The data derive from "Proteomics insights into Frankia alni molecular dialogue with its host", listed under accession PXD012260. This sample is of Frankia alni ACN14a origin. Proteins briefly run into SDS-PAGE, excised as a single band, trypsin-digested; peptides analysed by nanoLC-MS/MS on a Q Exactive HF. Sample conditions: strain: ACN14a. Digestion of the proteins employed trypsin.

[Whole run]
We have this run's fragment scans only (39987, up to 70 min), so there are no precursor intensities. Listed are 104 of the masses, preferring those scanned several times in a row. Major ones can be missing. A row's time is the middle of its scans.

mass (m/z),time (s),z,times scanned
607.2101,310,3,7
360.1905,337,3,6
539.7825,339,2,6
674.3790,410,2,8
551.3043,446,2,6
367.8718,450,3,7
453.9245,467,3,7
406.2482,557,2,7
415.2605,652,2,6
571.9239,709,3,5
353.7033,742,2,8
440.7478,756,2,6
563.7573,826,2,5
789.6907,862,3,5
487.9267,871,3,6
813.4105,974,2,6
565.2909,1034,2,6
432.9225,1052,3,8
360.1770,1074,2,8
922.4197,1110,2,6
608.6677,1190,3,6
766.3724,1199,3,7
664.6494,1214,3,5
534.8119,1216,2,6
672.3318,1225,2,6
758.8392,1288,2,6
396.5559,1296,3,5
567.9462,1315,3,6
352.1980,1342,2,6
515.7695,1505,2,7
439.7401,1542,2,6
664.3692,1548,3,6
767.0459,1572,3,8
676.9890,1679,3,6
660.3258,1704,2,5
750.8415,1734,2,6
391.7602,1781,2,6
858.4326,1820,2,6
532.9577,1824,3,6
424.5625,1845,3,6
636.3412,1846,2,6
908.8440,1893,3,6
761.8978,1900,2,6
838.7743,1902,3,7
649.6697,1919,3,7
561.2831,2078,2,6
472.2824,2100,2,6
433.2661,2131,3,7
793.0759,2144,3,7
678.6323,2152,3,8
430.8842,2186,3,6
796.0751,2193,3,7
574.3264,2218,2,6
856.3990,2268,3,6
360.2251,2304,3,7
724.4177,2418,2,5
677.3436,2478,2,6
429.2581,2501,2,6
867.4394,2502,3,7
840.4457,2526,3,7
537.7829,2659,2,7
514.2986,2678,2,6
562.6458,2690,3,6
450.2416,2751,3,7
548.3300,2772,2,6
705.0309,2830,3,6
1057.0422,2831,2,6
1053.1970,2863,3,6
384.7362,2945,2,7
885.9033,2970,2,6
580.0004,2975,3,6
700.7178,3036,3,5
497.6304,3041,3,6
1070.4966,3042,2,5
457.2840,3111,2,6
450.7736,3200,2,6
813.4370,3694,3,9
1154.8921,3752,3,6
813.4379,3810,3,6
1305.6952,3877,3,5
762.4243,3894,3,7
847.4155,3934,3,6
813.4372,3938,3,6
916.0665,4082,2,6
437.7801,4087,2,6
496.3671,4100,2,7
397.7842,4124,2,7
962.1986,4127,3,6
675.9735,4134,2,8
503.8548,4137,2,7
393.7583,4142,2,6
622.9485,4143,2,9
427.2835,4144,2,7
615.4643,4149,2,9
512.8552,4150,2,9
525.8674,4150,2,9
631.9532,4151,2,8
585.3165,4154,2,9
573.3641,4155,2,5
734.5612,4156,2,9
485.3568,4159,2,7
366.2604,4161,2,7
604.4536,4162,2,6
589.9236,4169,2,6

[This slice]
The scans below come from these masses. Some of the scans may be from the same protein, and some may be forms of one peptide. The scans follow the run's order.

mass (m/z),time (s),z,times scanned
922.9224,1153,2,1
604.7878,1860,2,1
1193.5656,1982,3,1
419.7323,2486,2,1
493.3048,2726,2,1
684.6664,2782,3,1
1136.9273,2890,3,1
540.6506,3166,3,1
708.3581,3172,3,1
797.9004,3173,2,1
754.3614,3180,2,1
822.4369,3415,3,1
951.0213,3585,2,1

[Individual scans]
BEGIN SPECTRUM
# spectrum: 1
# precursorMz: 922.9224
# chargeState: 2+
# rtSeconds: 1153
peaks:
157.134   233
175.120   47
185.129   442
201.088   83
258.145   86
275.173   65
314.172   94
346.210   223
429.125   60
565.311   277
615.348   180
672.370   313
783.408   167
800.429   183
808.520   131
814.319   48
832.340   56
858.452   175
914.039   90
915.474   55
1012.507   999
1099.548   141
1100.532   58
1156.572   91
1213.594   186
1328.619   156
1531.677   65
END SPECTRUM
Plausible peptides: unassigned
Several fragments fit a peptide of similar m/z: LAESDDGGSPDQGPTAAQK, 2+, precursor 922.42. Ions: b2 185.129, y2 275.173, b3 314.172, y3 346.210, y6 615.348, y7 672.370, y8 800.429, y10 1012.507

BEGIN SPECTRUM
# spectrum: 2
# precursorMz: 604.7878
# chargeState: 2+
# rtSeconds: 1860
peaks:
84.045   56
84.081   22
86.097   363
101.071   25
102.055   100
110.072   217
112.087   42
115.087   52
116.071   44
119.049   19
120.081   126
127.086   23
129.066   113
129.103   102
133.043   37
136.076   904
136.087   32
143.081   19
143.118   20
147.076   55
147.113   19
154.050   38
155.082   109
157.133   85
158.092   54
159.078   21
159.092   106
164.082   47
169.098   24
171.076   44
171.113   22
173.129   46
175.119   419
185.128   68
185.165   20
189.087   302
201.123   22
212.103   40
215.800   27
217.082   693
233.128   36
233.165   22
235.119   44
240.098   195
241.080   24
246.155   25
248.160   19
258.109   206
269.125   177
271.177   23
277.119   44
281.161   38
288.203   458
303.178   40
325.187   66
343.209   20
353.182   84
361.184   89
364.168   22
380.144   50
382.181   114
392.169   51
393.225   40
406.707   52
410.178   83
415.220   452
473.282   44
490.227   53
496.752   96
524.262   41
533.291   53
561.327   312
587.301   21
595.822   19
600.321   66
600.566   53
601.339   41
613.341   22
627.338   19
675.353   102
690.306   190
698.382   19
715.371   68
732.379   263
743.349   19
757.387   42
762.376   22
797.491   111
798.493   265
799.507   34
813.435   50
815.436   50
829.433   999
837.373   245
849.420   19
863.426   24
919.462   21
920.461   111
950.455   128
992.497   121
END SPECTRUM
Plausible peptides:
#1 SEYPGNPAFAR (0.99)
From: Effector-associated domain-containing protein (FRAAL4151, Q0RI78)
Ion assignments:
175.119 y1 +R
246.155 y2 +A
393.225 y3 +F
281.161 y5^2 +PA
675.353 y6 +N
732.379 y7 +G
829.433 y8 +P
415.220 y8^2
992.497 y9 +Y
496.752 y9^2
217.082 b2 +SE
380.144 b3 +Y
158.092 y1-NH3
406.707 y8-NH3^2
189.087 a2
127.086 int PG-CO
155.082 int PG
169.098 int PA
212.103 int NP
269.125 int PGN
84.045 Imm-E-H2O
102.055 Imm-E
112.087 Imm-R-NH3
120.081 Imm-F
136.076 Imm-Y

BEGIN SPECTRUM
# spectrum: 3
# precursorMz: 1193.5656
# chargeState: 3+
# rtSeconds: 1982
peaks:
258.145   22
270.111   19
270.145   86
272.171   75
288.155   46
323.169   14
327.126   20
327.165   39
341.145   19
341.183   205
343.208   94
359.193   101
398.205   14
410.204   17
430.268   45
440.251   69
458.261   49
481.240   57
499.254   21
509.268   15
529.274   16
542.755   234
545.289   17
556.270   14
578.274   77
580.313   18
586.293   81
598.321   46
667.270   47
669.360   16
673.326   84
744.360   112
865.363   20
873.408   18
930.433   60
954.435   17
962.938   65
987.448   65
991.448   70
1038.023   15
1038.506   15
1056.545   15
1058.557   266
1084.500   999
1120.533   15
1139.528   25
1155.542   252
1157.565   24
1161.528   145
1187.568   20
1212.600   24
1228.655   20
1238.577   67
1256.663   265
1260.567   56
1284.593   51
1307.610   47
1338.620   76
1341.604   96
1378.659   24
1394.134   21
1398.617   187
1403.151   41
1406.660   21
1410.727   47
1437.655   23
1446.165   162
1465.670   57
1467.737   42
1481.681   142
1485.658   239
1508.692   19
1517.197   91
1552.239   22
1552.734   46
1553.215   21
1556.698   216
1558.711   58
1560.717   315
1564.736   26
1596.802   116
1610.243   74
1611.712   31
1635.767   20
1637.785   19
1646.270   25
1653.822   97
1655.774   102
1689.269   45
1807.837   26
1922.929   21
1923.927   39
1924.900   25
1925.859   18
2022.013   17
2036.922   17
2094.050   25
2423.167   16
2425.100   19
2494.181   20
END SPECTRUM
Plausible peptides:
#1 SLSAVSAASQRPTPGGEGPGDVASGGEAPGGEASGGEAPR via the M+1 peak (0.99)
From: Acyl-CoA synthetase (Long-chain-fatty-acid--CoA ligase) (FRAAL0735, Q0RSQ2)
Ion assignments:
272.171 y2 +PR
343.208 y3 +A
529.274 y5 +GE
586.293 y6 +G
673.326 y7 +S
744.360 y8 +A
873.408 y9 +E
930.433 y10 +G
987.448 y11 +G
1084.500 y12 +P
542.755 y12^2
1155.542 y13 +A
578.274 y13^2
1284.593 y14 +E
1341.604 y15 +G
1398.617 y16 +G
1485.658 y17 +S
1556.698 y18 +A
1655.774 y19 +V
962.938 y22^2 +PGD
991.448 y23^2 +G
1161.528 y27^2
1260.567 y29^2 +PT
1338.620 y30^2 +R
1446.165 y32^2 +SQ
1481.681 y33^2 +A
1517.197 y34^2 +A
1560.717 y35^2 +S
1610.243 y36^2 +V
1689.269 y38^2 +SA
288.155 b3 +SLS
359.193 b4 +A
458.261 b5 +V
545.289 b6 +S
1058.557 b11
1256.663 b13 +PT
1410.727 b15 +PG
1467.737 b16 +G
1596.802 b17 +E
1653.822 b18 +G
1922.929 b21 +PGD
2022.013 b22 +V
2423.167 b27
2494.181 b28 +A
954.435 y22-NH3^2
1394.134 y31-NH3^2
1437.655 y32-NH3^2
1508.692 y34-NH3^2
270.145 b3-H2O
341.183 b4-H2O
440.251 b5-H2O
598.321 b7-H2O
669.360 b8-H2O
1038.023 b23-H2O^2
1038.506 b23-NH3^2
1238.577 b28-H2O^2
430.268 a5
1187.568 parent-NH3^3
258.145 int SAV
270.111 int PGD
341.145 int PGGE
410.204 int PTPGG
1923.927 b21 M+1

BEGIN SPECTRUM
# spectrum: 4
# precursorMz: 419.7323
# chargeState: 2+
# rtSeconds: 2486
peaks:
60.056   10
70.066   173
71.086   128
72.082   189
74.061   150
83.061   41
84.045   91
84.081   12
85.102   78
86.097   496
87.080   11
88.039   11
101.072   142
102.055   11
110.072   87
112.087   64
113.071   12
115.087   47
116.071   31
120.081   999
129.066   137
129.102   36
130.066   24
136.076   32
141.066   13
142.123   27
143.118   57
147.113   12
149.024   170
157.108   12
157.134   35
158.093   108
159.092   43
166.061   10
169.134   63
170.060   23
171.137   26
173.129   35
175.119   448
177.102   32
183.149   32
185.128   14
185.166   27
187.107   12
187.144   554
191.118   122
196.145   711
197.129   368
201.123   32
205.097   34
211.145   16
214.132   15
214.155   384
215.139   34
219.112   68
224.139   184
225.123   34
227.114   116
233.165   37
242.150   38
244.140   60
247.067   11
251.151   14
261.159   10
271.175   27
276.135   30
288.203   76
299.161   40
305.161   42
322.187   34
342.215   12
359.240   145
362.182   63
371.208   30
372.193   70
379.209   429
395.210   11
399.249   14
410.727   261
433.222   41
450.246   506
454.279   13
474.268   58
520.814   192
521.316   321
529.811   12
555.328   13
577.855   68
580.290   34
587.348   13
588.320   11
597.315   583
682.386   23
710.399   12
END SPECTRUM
Plausible peptides:
#1 QIFAGFR (0.99)
From: Hercynine oxygenase (egtB, Q0RAS6)
Ion assignments:
175.119 y1 +R
322.187 y2 +F
379.209 y3 +G
450.246 y4 +A
597.315 y5 +F
299.161 y5^2
710.399 y6 +I
242.150 b2 +QI
157.108 y1-H2O
158.093 y1-NH3
305.161 y2-NH3
362.182 y3-NH3
433.222 y4-NH3
580.290 y5-NH3
224.139 b2-H2O
225.123 b2-NH3
371.208 b3-H2O
372.193 b3-NH3
101.072 a1
214.155 a2
410.727 parent-H2O^2
129.066 int AG
177.102 int GF-CO
191.118 int FA-CO
205.097 int GF
219.112 int FA
233.165 int IF-CO
261.159 int IF
276.135 int FAG
84.045 Imm-Q-NH3
86.097 Imm-L/I
112.087 Imm-R-NH3
120.081 Imm-F
Likely also present: TLSRPLLDALR, 3+, precursor 418.92. Ions: b2 215.139, y2 288.203, y3 359.240, y4 474.268, b5 555.328, y5 587.348

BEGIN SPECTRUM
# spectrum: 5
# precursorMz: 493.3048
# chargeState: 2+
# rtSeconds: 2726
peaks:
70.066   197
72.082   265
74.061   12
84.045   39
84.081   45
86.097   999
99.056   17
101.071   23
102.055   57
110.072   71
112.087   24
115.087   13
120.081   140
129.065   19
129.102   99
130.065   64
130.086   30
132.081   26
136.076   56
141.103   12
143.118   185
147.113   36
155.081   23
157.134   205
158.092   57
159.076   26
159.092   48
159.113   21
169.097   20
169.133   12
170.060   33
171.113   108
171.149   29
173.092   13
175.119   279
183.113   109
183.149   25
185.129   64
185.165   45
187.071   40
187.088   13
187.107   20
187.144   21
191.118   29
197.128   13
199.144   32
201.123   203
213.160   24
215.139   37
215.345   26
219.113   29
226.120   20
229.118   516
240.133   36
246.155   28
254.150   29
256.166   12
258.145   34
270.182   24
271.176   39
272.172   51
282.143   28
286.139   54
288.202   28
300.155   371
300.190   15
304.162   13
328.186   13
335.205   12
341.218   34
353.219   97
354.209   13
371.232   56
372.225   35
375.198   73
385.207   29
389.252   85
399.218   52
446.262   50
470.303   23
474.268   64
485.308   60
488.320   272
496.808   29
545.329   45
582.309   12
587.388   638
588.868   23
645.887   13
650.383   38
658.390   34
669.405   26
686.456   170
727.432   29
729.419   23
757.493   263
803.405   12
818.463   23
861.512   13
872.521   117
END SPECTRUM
Plausible peptides:
#1 LDAVVVTLR (0.99)
From: Effector-associated domain-containing protein (FRAAL4151, Q0RI78)
Ion assignments:
175.119 y1 +R
288.202 y2 +L
389.252 y3 +T
488.320 y4 +V
587.388 y5 +V
686.456 y6 +V
757.493 y7 +A
872.521 y8 +D
229.118 b2 +LD
300.155 b3 +A
158.092 y1-NH3
271.176 y2-NH3
372.225 y3-NH3
282.143 b3-H2O
201.123 a2
143.118 int AV-CO
159.076 int DA-CO
171.113 int AV
171.149 int VV-CO
187.071 int DA
187.144 int TL-CO
197.128 int TL-H2O
199.144 int VV
215.139 int TL
270.182 int AVV
286.139 int DAV
300.190 int VVT
385.207 int DAVV
72.082 Imm-V
74.061 Imm-T
86.097 Imm-L/I
112.087 Imm-R-NH3

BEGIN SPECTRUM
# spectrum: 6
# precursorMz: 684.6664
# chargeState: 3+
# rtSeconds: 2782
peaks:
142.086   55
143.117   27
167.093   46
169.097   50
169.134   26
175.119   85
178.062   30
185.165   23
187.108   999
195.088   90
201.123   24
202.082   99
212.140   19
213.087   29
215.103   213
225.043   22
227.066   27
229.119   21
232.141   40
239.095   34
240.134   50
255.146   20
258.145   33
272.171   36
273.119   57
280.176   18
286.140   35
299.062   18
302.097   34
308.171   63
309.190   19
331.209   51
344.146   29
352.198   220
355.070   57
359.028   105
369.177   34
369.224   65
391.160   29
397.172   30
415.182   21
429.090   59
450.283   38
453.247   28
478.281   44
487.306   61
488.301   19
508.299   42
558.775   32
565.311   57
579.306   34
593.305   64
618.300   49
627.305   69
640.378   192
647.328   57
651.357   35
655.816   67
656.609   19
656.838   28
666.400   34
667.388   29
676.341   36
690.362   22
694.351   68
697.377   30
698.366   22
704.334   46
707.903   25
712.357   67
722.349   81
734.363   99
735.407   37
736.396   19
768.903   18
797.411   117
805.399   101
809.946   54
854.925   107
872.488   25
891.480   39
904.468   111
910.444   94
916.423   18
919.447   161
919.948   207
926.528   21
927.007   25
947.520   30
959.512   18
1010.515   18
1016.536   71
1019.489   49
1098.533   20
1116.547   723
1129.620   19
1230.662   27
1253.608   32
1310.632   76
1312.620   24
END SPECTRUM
Plausible peptides:
#1 DVEDGLLGHPDVASC[+57.0215]GVVGR (0.99)
From: Acyl-CoA synthetase (Long-chain-fatty-acid--CoA ligase) (FRAAL0735, Q0RSQ2)
Ion assignments:
175.119 y1 +R
232.141 y2 +G
331.209 y3 +V
647.328 y6 +C[+57.0215]GV
734.363 y7 +S
805.399 y8 +A
904.468 y9 +V
1019.489 y10 +D
1116.547 y11 +P
558.775 y11^2
1253.608 y12 +H
627.305 y12^2
1310.632 y13 +G
655.816 y13^2
712.357 y14^2 +L
768.903 y15^2 +L
797.411 y16^2 +G
854.925 y17^2 +D
919.447 y18^2 +E
215.103 b2 +DV
344.146 b3 +E
1098.533 y11-H2O
618.300 y12-H2O^2
910.444 y18-H2O^2
187.108 a2
167.093 int GH-CO
195.088 int GH
201.123 int VE-CO
213.087 int PD
229.119 int VE
240.134 int VAS-H2O
258.145 int VAS
286.140 int DGL
302.097 int EDG
308.171 int LGH
415.182 int EDGL
919.948 y18^2 M+1

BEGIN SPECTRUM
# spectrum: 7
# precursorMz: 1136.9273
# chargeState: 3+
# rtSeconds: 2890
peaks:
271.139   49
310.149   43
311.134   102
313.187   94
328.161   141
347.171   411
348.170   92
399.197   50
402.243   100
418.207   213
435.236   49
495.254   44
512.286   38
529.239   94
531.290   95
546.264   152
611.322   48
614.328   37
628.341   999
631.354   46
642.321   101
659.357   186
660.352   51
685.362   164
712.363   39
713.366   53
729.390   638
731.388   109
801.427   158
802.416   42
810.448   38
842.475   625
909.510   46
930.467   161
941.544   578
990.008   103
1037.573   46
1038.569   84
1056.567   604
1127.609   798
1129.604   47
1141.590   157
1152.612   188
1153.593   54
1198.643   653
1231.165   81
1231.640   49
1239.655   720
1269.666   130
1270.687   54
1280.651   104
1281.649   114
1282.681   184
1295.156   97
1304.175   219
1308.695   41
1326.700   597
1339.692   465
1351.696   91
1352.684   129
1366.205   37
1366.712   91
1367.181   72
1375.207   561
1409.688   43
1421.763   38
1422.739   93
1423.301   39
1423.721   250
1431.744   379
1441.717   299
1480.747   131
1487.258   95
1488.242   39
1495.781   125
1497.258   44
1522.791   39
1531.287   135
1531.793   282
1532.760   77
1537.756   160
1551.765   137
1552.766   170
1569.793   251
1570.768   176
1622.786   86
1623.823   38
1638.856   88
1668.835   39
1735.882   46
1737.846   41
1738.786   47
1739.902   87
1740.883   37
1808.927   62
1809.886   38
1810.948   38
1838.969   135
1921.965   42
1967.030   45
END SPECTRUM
Plausible peptides:
#1 FAQAQLAAEPVRPTSATVQDGAAADVLTPEQVR via the M+1 peak (0.99)
From: Effector-associated domain-containing protein (FRAAL4151, Q0RI78)
Ion assignments:
402.243 y3 +QVR
531.290 y4 +E
628.341 y5 +P
729.390 y6 +T
842.475 y7 +L
941.544 y8 +V
1056.567 y9 +D
1127.609 y10 +A
1198.643 y11 +A
1269.666 y12 +A
1326.700 y13 +G
1441.717 y14 +D
1569.793 y15 +Q
1668.835 y16 +V
1141.590 y22^2
1239.655 y24^2 +PV
1304.175 y25^2 +E
1339.692 y26^2 +A
1375.207 y27^2 +A
1431.744 y28^2 +L
1495.781 y29^2 +Q
1531.287 y30^2 +A
347.171 b3 +FAQ
418.207 b4 +A
546.264 b5 +Q
659.357 b6 +L
801.427 b8 +AA
930.467 b9 +E
1282.681 b12 +PVR
1638.856 b16
1739.902 b17 +T
1838.969 b18 +V
1967.030 b19 +Q
611.322 y5-NH3
712.363 y6-NH3
1038.569 y9-H2O
1308.695 y13-H2O
1423.721 y14-H2O
1551.765 y15-H2O
1552.766 y15-NH3
1295.156 y25-H2O^2
1366.205 y27-H2O^2
1366.712 y27-NH3^2
1422.739 y28-H2O^2
1487.258 y29-NH3^2
1522.791 y30-NH3^2
529.239 b5-NH3
642.321 b6-NH3
713.366 b7-NH3
631.354 a6
271.139 int AQA
313.187 int AQL
328.161 int QAQ
399.197 int AQAQ
1531.793 y30^2 M+1

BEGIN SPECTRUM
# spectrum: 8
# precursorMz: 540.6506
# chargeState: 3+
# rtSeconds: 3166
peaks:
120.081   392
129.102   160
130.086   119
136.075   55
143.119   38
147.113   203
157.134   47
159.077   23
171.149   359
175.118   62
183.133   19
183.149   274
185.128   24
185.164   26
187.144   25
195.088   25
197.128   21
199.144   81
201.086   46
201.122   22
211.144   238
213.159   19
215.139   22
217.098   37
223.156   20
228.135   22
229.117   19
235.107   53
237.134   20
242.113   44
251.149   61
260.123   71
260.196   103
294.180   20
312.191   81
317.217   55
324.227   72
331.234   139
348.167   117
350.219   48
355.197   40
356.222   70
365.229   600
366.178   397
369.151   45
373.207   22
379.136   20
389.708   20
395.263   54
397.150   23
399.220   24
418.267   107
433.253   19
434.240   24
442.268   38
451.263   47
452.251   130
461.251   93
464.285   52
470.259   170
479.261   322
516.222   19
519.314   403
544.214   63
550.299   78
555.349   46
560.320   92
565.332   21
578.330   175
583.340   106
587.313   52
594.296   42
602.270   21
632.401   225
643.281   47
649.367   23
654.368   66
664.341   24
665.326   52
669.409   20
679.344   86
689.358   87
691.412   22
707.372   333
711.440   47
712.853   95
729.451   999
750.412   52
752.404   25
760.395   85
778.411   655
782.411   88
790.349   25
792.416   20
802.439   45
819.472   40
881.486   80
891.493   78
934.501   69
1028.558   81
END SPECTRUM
Plausible peptides:
#1 EVHIVEALPLTSALK (0.99)
From: Acyl-CoA synthetase (Long-chain-fatty-acid--CoA ligase) (FRAAL0735, Q0RSQ2)
Ion assignments:
147.113 y1 +K
260.196 y2 +L
331.234 y3 +A
418.267 y4 +S
519.314 y5 +T
632.401 y6 +L
729.451 y7 +P
365.229 y7^2
229.117 b2 +EV
366.178 b3 +H
479.261 b4 +I
578.330 b5 +V
707.372 b6 +E
778.411 b7 +A
389.708 b7^2
891.493 b8 +L
129.102 y1-H2O
130.086 y1-NH3
711.440 y7-H2O
356.222 y7-H2O^2
348.167 b3-H2O
461.251 b4-H2O
560.320 b5-H2O
689.358 b6-H2O
760.395 b7-H2O
201.122 a2
451.263 a4
750.412 a7
157.134 int AL-CO
159.077 int SA
183.149 int LP-CO
185.128 int AL
185.164 int IV-CO
187.144 int LT-CO
197.128 int LT-H2O
201.086 int EA
211.144 int LP
213.159 int IV
215.139 int LT
223.156 int HI-CO
237.134 int VH
242.113 int TSA-H2O
251.149 int HI
260.123 int TSA
294.180 int PLT-H2O
312.191 int PLT
324.227 int LPL
350.219 int VHI
373.207 int LTSA
395.263 int ALPL
470.259 int PLTSA
Likely also present: FDQNLFGLK, 2+, precursor 541.29. Ions: y3 317.217, y4 464.285, y6 691.412, y7 819.472, y8 934.501

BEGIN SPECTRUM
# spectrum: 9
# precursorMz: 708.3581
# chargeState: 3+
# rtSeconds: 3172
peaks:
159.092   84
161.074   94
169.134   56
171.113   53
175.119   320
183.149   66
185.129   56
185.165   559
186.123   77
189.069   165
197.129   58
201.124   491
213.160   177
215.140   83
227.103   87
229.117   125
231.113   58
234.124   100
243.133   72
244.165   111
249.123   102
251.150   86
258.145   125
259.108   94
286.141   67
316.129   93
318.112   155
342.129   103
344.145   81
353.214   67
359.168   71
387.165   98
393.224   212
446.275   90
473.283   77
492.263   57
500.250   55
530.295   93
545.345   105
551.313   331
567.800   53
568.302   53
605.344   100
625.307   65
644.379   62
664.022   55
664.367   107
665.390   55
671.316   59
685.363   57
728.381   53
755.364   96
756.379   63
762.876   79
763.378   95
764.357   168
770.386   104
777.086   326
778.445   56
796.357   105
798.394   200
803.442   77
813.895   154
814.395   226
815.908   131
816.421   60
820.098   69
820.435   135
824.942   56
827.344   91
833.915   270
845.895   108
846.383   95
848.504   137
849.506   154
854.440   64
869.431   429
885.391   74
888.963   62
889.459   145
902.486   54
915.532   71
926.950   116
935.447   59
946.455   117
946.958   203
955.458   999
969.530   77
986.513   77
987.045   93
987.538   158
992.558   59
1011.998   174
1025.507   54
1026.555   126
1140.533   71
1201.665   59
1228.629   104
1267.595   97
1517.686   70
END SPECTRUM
Plausible peptides:
#1 VLGDAAATRPGLDDVYDAFR via the M+1 peak (0.99)
From: Hercynine oxygenase (egtB, Q0RAS6)
Ion assignments:
175.119 y1 +R
393.224 y3 +AF
671.316 y5 +YD
770.386 y6 +V
1267.595 y11
762.876 y13^2 +TR
798.394 y14^2 +A
833.915 y15^2 +A
869.431 y16^2 +A
926.950 y17^2 +D
955.458 y18^2 +G
1011.998 y19^2 +L
213.160 b2 +VL
946.455 y18-H2O^2
185.165 a2
286.141 int LGD
344.145 int LDD
763.378 y13^2 M+1
946.958 y18-H2O^2 M+1

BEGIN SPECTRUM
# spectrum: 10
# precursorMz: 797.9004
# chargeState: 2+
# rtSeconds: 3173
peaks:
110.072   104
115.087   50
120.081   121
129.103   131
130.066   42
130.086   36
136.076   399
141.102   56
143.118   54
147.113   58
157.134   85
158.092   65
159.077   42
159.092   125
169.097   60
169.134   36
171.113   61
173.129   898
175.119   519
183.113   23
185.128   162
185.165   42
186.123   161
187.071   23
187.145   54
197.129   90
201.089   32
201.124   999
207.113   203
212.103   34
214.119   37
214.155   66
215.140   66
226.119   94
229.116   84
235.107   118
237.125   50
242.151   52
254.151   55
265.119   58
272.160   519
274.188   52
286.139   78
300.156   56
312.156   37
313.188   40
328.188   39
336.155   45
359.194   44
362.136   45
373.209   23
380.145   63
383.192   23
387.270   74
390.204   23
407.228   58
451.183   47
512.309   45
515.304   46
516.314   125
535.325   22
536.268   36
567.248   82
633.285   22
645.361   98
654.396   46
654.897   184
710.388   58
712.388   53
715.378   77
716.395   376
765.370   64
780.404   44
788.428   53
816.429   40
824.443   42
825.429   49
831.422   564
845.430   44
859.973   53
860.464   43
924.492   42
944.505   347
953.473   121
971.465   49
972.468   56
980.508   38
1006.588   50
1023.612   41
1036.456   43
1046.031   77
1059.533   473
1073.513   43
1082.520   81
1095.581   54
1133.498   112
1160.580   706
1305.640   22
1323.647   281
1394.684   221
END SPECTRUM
Plausible peptides:
#1 SLAYTDIDAEELVR (0.99)
From: Hercynine oxygenase (egtB, Q0RAS6)
Ion assignments:
175.119 y1 +R
274.188 y2 +V
387.270 y3 +L
516.314 y4 +E
645.361 y5 +E
716.395 y6 +A
831.422 y7 +D
944.505 y8 +I
1059.533 y9 +D
1160.580 y10 +T
1323.647 y11 +Y
1394.684 y12 +A
201.124 b2 +SL
272.160 b3 +A
536.268 b5 +YT
158.092 y1-NH3
1305.640 y11-H2O
183.113 b2-H2O
254.151 b3-H2O
633.285 b6-H2O
173.129 a2
157.134 int LA-CO
159.077 int DA-CO
185.128 int LA
187.071 int DA
201.089 int AE
207.113 int AY-CO
235.107 int AY
237.125 int YT-CO
265.119 int YT
300.156 int IDA
336.155 int AYT
362.136 int YTD-H2O
380.145 int YTD
451.183 int AYTD
136.076 Imm-Y

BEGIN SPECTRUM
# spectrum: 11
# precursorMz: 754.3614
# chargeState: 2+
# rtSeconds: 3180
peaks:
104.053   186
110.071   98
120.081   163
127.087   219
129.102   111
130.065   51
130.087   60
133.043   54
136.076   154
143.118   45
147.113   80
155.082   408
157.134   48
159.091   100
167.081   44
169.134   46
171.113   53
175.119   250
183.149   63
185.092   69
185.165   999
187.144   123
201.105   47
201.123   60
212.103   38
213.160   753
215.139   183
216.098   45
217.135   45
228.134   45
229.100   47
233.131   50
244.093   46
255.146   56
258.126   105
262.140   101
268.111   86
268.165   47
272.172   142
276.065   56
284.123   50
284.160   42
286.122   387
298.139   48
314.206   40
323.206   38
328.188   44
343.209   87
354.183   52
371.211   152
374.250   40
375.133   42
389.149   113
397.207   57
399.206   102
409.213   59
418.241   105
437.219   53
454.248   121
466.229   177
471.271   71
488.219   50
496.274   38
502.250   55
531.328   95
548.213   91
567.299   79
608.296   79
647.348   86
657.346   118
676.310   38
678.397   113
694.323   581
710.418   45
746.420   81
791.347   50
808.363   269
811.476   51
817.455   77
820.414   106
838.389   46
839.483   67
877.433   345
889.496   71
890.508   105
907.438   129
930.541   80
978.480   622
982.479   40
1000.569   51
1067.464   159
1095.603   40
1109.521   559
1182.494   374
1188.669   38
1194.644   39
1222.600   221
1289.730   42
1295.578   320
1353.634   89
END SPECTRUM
Plausible peptides:
#1 GPMLMTGYWQAPR (0.99)
From: Acyl-CoA synthetase (Long-chain-fatty-acid--CoA ligase) (FRAAL0735, Q0RSQ2)
Ion assignments:
175.119 y1 +R
272.172 y2 +P
343.209 y3 +A
471.271 y4 +Q
657.346 y5 +W
820.414 y6 +Y
877.433 y7 +G
978.480 y8 +T
1109.521 y9 +M
1222.600 y10 +L
1353.634 y11 +M
155.082 b2 +GP
286.122 b3 +M
399.206 b4 +L
255.146 y2-NH3
268.111 b3-H2O
127.087 a2
258.126 a3
371.211 a4
104.053 Imm-M
136.076 Imm-Y
159.091 Imm-W
Likely also present: IVIDC[+57.0215]VNPMGFDK, 2+, precursor 754.37. Ions: y1 147.113, b2 213.160, y2 262.140, y4 466.229, y6 694.323, y7 808.363, y8 907.438, y9 1067.464, y10 1182.494, y11 1295.578

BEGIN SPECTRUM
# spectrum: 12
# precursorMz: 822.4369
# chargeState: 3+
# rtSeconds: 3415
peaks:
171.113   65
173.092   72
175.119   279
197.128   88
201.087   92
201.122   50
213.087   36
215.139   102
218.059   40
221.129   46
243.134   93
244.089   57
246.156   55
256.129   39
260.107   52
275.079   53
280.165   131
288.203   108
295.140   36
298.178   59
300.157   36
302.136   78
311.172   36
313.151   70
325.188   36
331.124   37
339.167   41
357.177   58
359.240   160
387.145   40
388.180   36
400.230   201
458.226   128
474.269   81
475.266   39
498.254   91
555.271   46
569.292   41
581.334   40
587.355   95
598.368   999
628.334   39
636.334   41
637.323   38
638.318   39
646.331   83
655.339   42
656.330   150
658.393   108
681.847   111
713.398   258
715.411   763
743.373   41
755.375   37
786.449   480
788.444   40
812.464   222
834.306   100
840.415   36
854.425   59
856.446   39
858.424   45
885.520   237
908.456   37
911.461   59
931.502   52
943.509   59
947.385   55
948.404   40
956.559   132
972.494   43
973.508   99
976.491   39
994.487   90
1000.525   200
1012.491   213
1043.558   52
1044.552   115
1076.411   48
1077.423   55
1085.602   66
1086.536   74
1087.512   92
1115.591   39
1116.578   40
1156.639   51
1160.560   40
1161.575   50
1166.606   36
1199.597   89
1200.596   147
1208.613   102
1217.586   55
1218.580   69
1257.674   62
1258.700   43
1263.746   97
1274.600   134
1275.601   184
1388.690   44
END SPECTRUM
Plausible peptides:
#1 LTQDPTPSATPVTAEAVAGALDLAR (0.99)
From: Hercynine oxygenase (egtB, Q0RAS6)
Ion assignments:
175.119 y1 +R
246.156 y2 +A
359.240 y3 +L
474.269 y4 +D
587.355 y5 +L
658.393 y6 +A
715.411 y7 +G
786.449 y8 +A
885.520 y9 +V
956.559 y10 +A
1085.602 y11 +E
1156.639 y12 +A
1257.674 y13 +T
215.139 b2 +LT
458.226 b4 +QD
555.271 b5 +P
656.330 b6 +T
840.415 b8 +PS
911.461 b9 +A
1012.491 b10 +T
1208.613 b12 +PV
197.128 b2-H2O
325.188 b3-H2O
638.318 b6-H2O
994.487 b10-H2O
628.334 a6
256.129 int PSA
280.165 int TPV-H2O
298.178 int TPV
300.157 int EAV
302.136 int TAE
357.177 int TPSA
498.254 int PVTAE
569.292 int PVTAEA

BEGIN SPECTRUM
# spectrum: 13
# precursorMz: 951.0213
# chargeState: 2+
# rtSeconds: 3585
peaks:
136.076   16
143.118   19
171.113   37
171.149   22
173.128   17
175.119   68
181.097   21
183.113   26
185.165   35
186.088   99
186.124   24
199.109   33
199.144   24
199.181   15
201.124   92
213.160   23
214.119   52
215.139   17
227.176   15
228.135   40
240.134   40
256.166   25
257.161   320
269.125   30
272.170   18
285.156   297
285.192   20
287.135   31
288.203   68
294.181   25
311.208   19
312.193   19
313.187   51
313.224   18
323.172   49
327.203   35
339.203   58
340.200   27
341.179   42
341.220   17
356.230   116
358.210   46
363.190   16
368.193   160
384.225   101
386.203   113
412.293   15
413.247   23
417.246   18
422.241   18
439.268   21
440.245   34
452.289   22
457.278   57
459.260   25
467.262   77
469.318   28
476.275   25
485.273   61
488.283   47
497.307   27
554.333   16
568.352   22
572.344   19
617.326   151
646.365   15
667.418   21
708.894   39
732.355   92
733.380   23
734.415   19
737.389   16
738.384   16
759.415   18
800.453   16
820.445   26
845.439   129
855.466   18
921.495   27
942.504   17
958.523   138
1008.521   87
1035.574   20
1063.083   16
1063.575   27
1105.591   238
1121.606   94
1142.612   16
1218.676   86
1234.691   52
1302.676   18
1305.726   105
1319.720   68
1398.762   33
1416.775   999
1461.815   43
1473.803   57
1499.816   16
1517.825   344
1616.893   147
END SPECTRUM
Plausible peptides:
#1 AGGVVTPTLFLLDEAELR (0.99)
From: Acyl-CoA synthetase (Long-chain-fatty-acid--CoA ligase) (FRAAL0735, Q0RSQ2)
Ion assignments:
175.119 y1 +R
288.203 y2 +L
417.246 y3 +E
488.283 y4 +A
617.326 y5 +E
732.355 y6 +D
845.439 y7 +L
958.523 y8 +L
1105.591 y9 +F
1218.676 y10 +L
1319.720 y11 +T
1416.775 y12 +P
708.894 y12^2
1517.825 y13 +T
759.415 y13^2
1616.893 y14 +V
186.088 b3 +AGG
285.156 b4 +V
384.225 b5 +V
485.273 b6 +T
1398.762 y12-H2O
1499.816 y13-H2O
467.262 b6-H2O
257.161 a4
356.230 a5
457.278 a6
942.504 parent-NH3^2
171.113 int TP-CO
171.149 int VV-CO
173.128 int VT-CO
181.097 int TP-H2O
183.113 int VT-H2O
199.109 int TP
199.144 int VV
199.181 int LL-CO
201.124 int VT
214.119 int GGV
215.139 int TL
227.176 int LL
256.166 int GVV
294.181 int PTL-H2O
312.193 int PTL
313.187 int GGVV
459.260 int PTLF
572.344 int PTLFL
Likely also present: VLGGLGVAIISTSSGLLTDK, 2+, precursor 951.05. Ions: b2 213.160, b4 327.203, y3 363.190, y4 476.275, b6 497.307, b8 667.418, y8 820.445, y9 921.495, y10 1008.521, y11 1121.606, y12 1234.691, y13 1305.726, y15 1461.815

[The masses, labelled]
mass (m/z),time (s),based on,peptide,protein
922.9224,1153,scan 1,not assigned,-
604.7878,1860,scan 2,SEYPGNPAFAR,Effector-associated domain-containing protein (Q0RI78)
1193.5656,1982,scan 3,SLSAVSAASQRPTPGGEGPGDVASGGEAPGGEASGGEAPR via the M+1 peak,Acyl-CoA synthetase (Long-chain-fatty-acid--CoA ligase) (Q0RSQ2)
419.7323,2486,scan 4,QIFAGFR,egtB
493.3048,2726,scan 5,LDAVVVTLR,Effector-associated domain-containing protein (Q0RI78)
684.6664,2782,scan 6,DVEDGLLGHPDVASC[+57.0215]GVVGR,Acyl-CoA synthetase (Long-chain-fatty-acid--CoA ligase) (Q0RSQ2)
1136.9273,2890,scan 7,FAQAQLAAEPVRPTSATVQDGAAADVLTPEQVR via the M+1 peak,Effector-associated domain-containing protein (Q0RI78)
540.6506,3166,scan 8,EVHIVEALPLTSALK,Acyl-CoA synthetase (Long-chain-fatty-acid--CoA ligase) (Q0RSQ2)
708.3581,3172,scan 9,VLGDAAATRPGLDDVYDAFR via the M+1 peak,egtB
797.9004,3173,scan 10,SLAYTDIDAEELVR,egtB
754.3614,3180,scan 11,GPMLMTGYWQAPR,Acyl-CoA synthetase (Long-chain-fatty-acid--CoA ligase) (Q0RSQ2)
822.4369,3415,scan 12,LTQDPTPSATPVTAEAVAGALDLAR,egtB
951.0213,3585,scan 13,AGGVVTPTLFLLDEAELR,Acyl-CoA synthetase (Long-chain-fatty-acid--CoA ligase) (Q0RSQ2)

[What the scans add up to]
- Scans 2, 5 and 7: 3 peptides of Effector-associated domain-containing protein (FRAAL4151, Q0RI78). These scans cover residues 49-57, 123-155 and 219-229 of its 233 residues.
- Scans 3, 6, 8, 11 and 13: 5 peptides of Acyl-CoA synthetase (Long-chain-fatty-acid--CoA ligase) (FRAAL0735, Q0RSQ2). These scans cover residues 87-104, 395-407, 453-472, 514-528 and 536-575 of its 582 residues.
- Scans 4, 9, 10 and 12: 4 peptides of Hercynine oxygenase (egtB, Q0RAS6). These scans cover residues 6-30, 33-46, 73-92 and 484-490 of its 496 residues.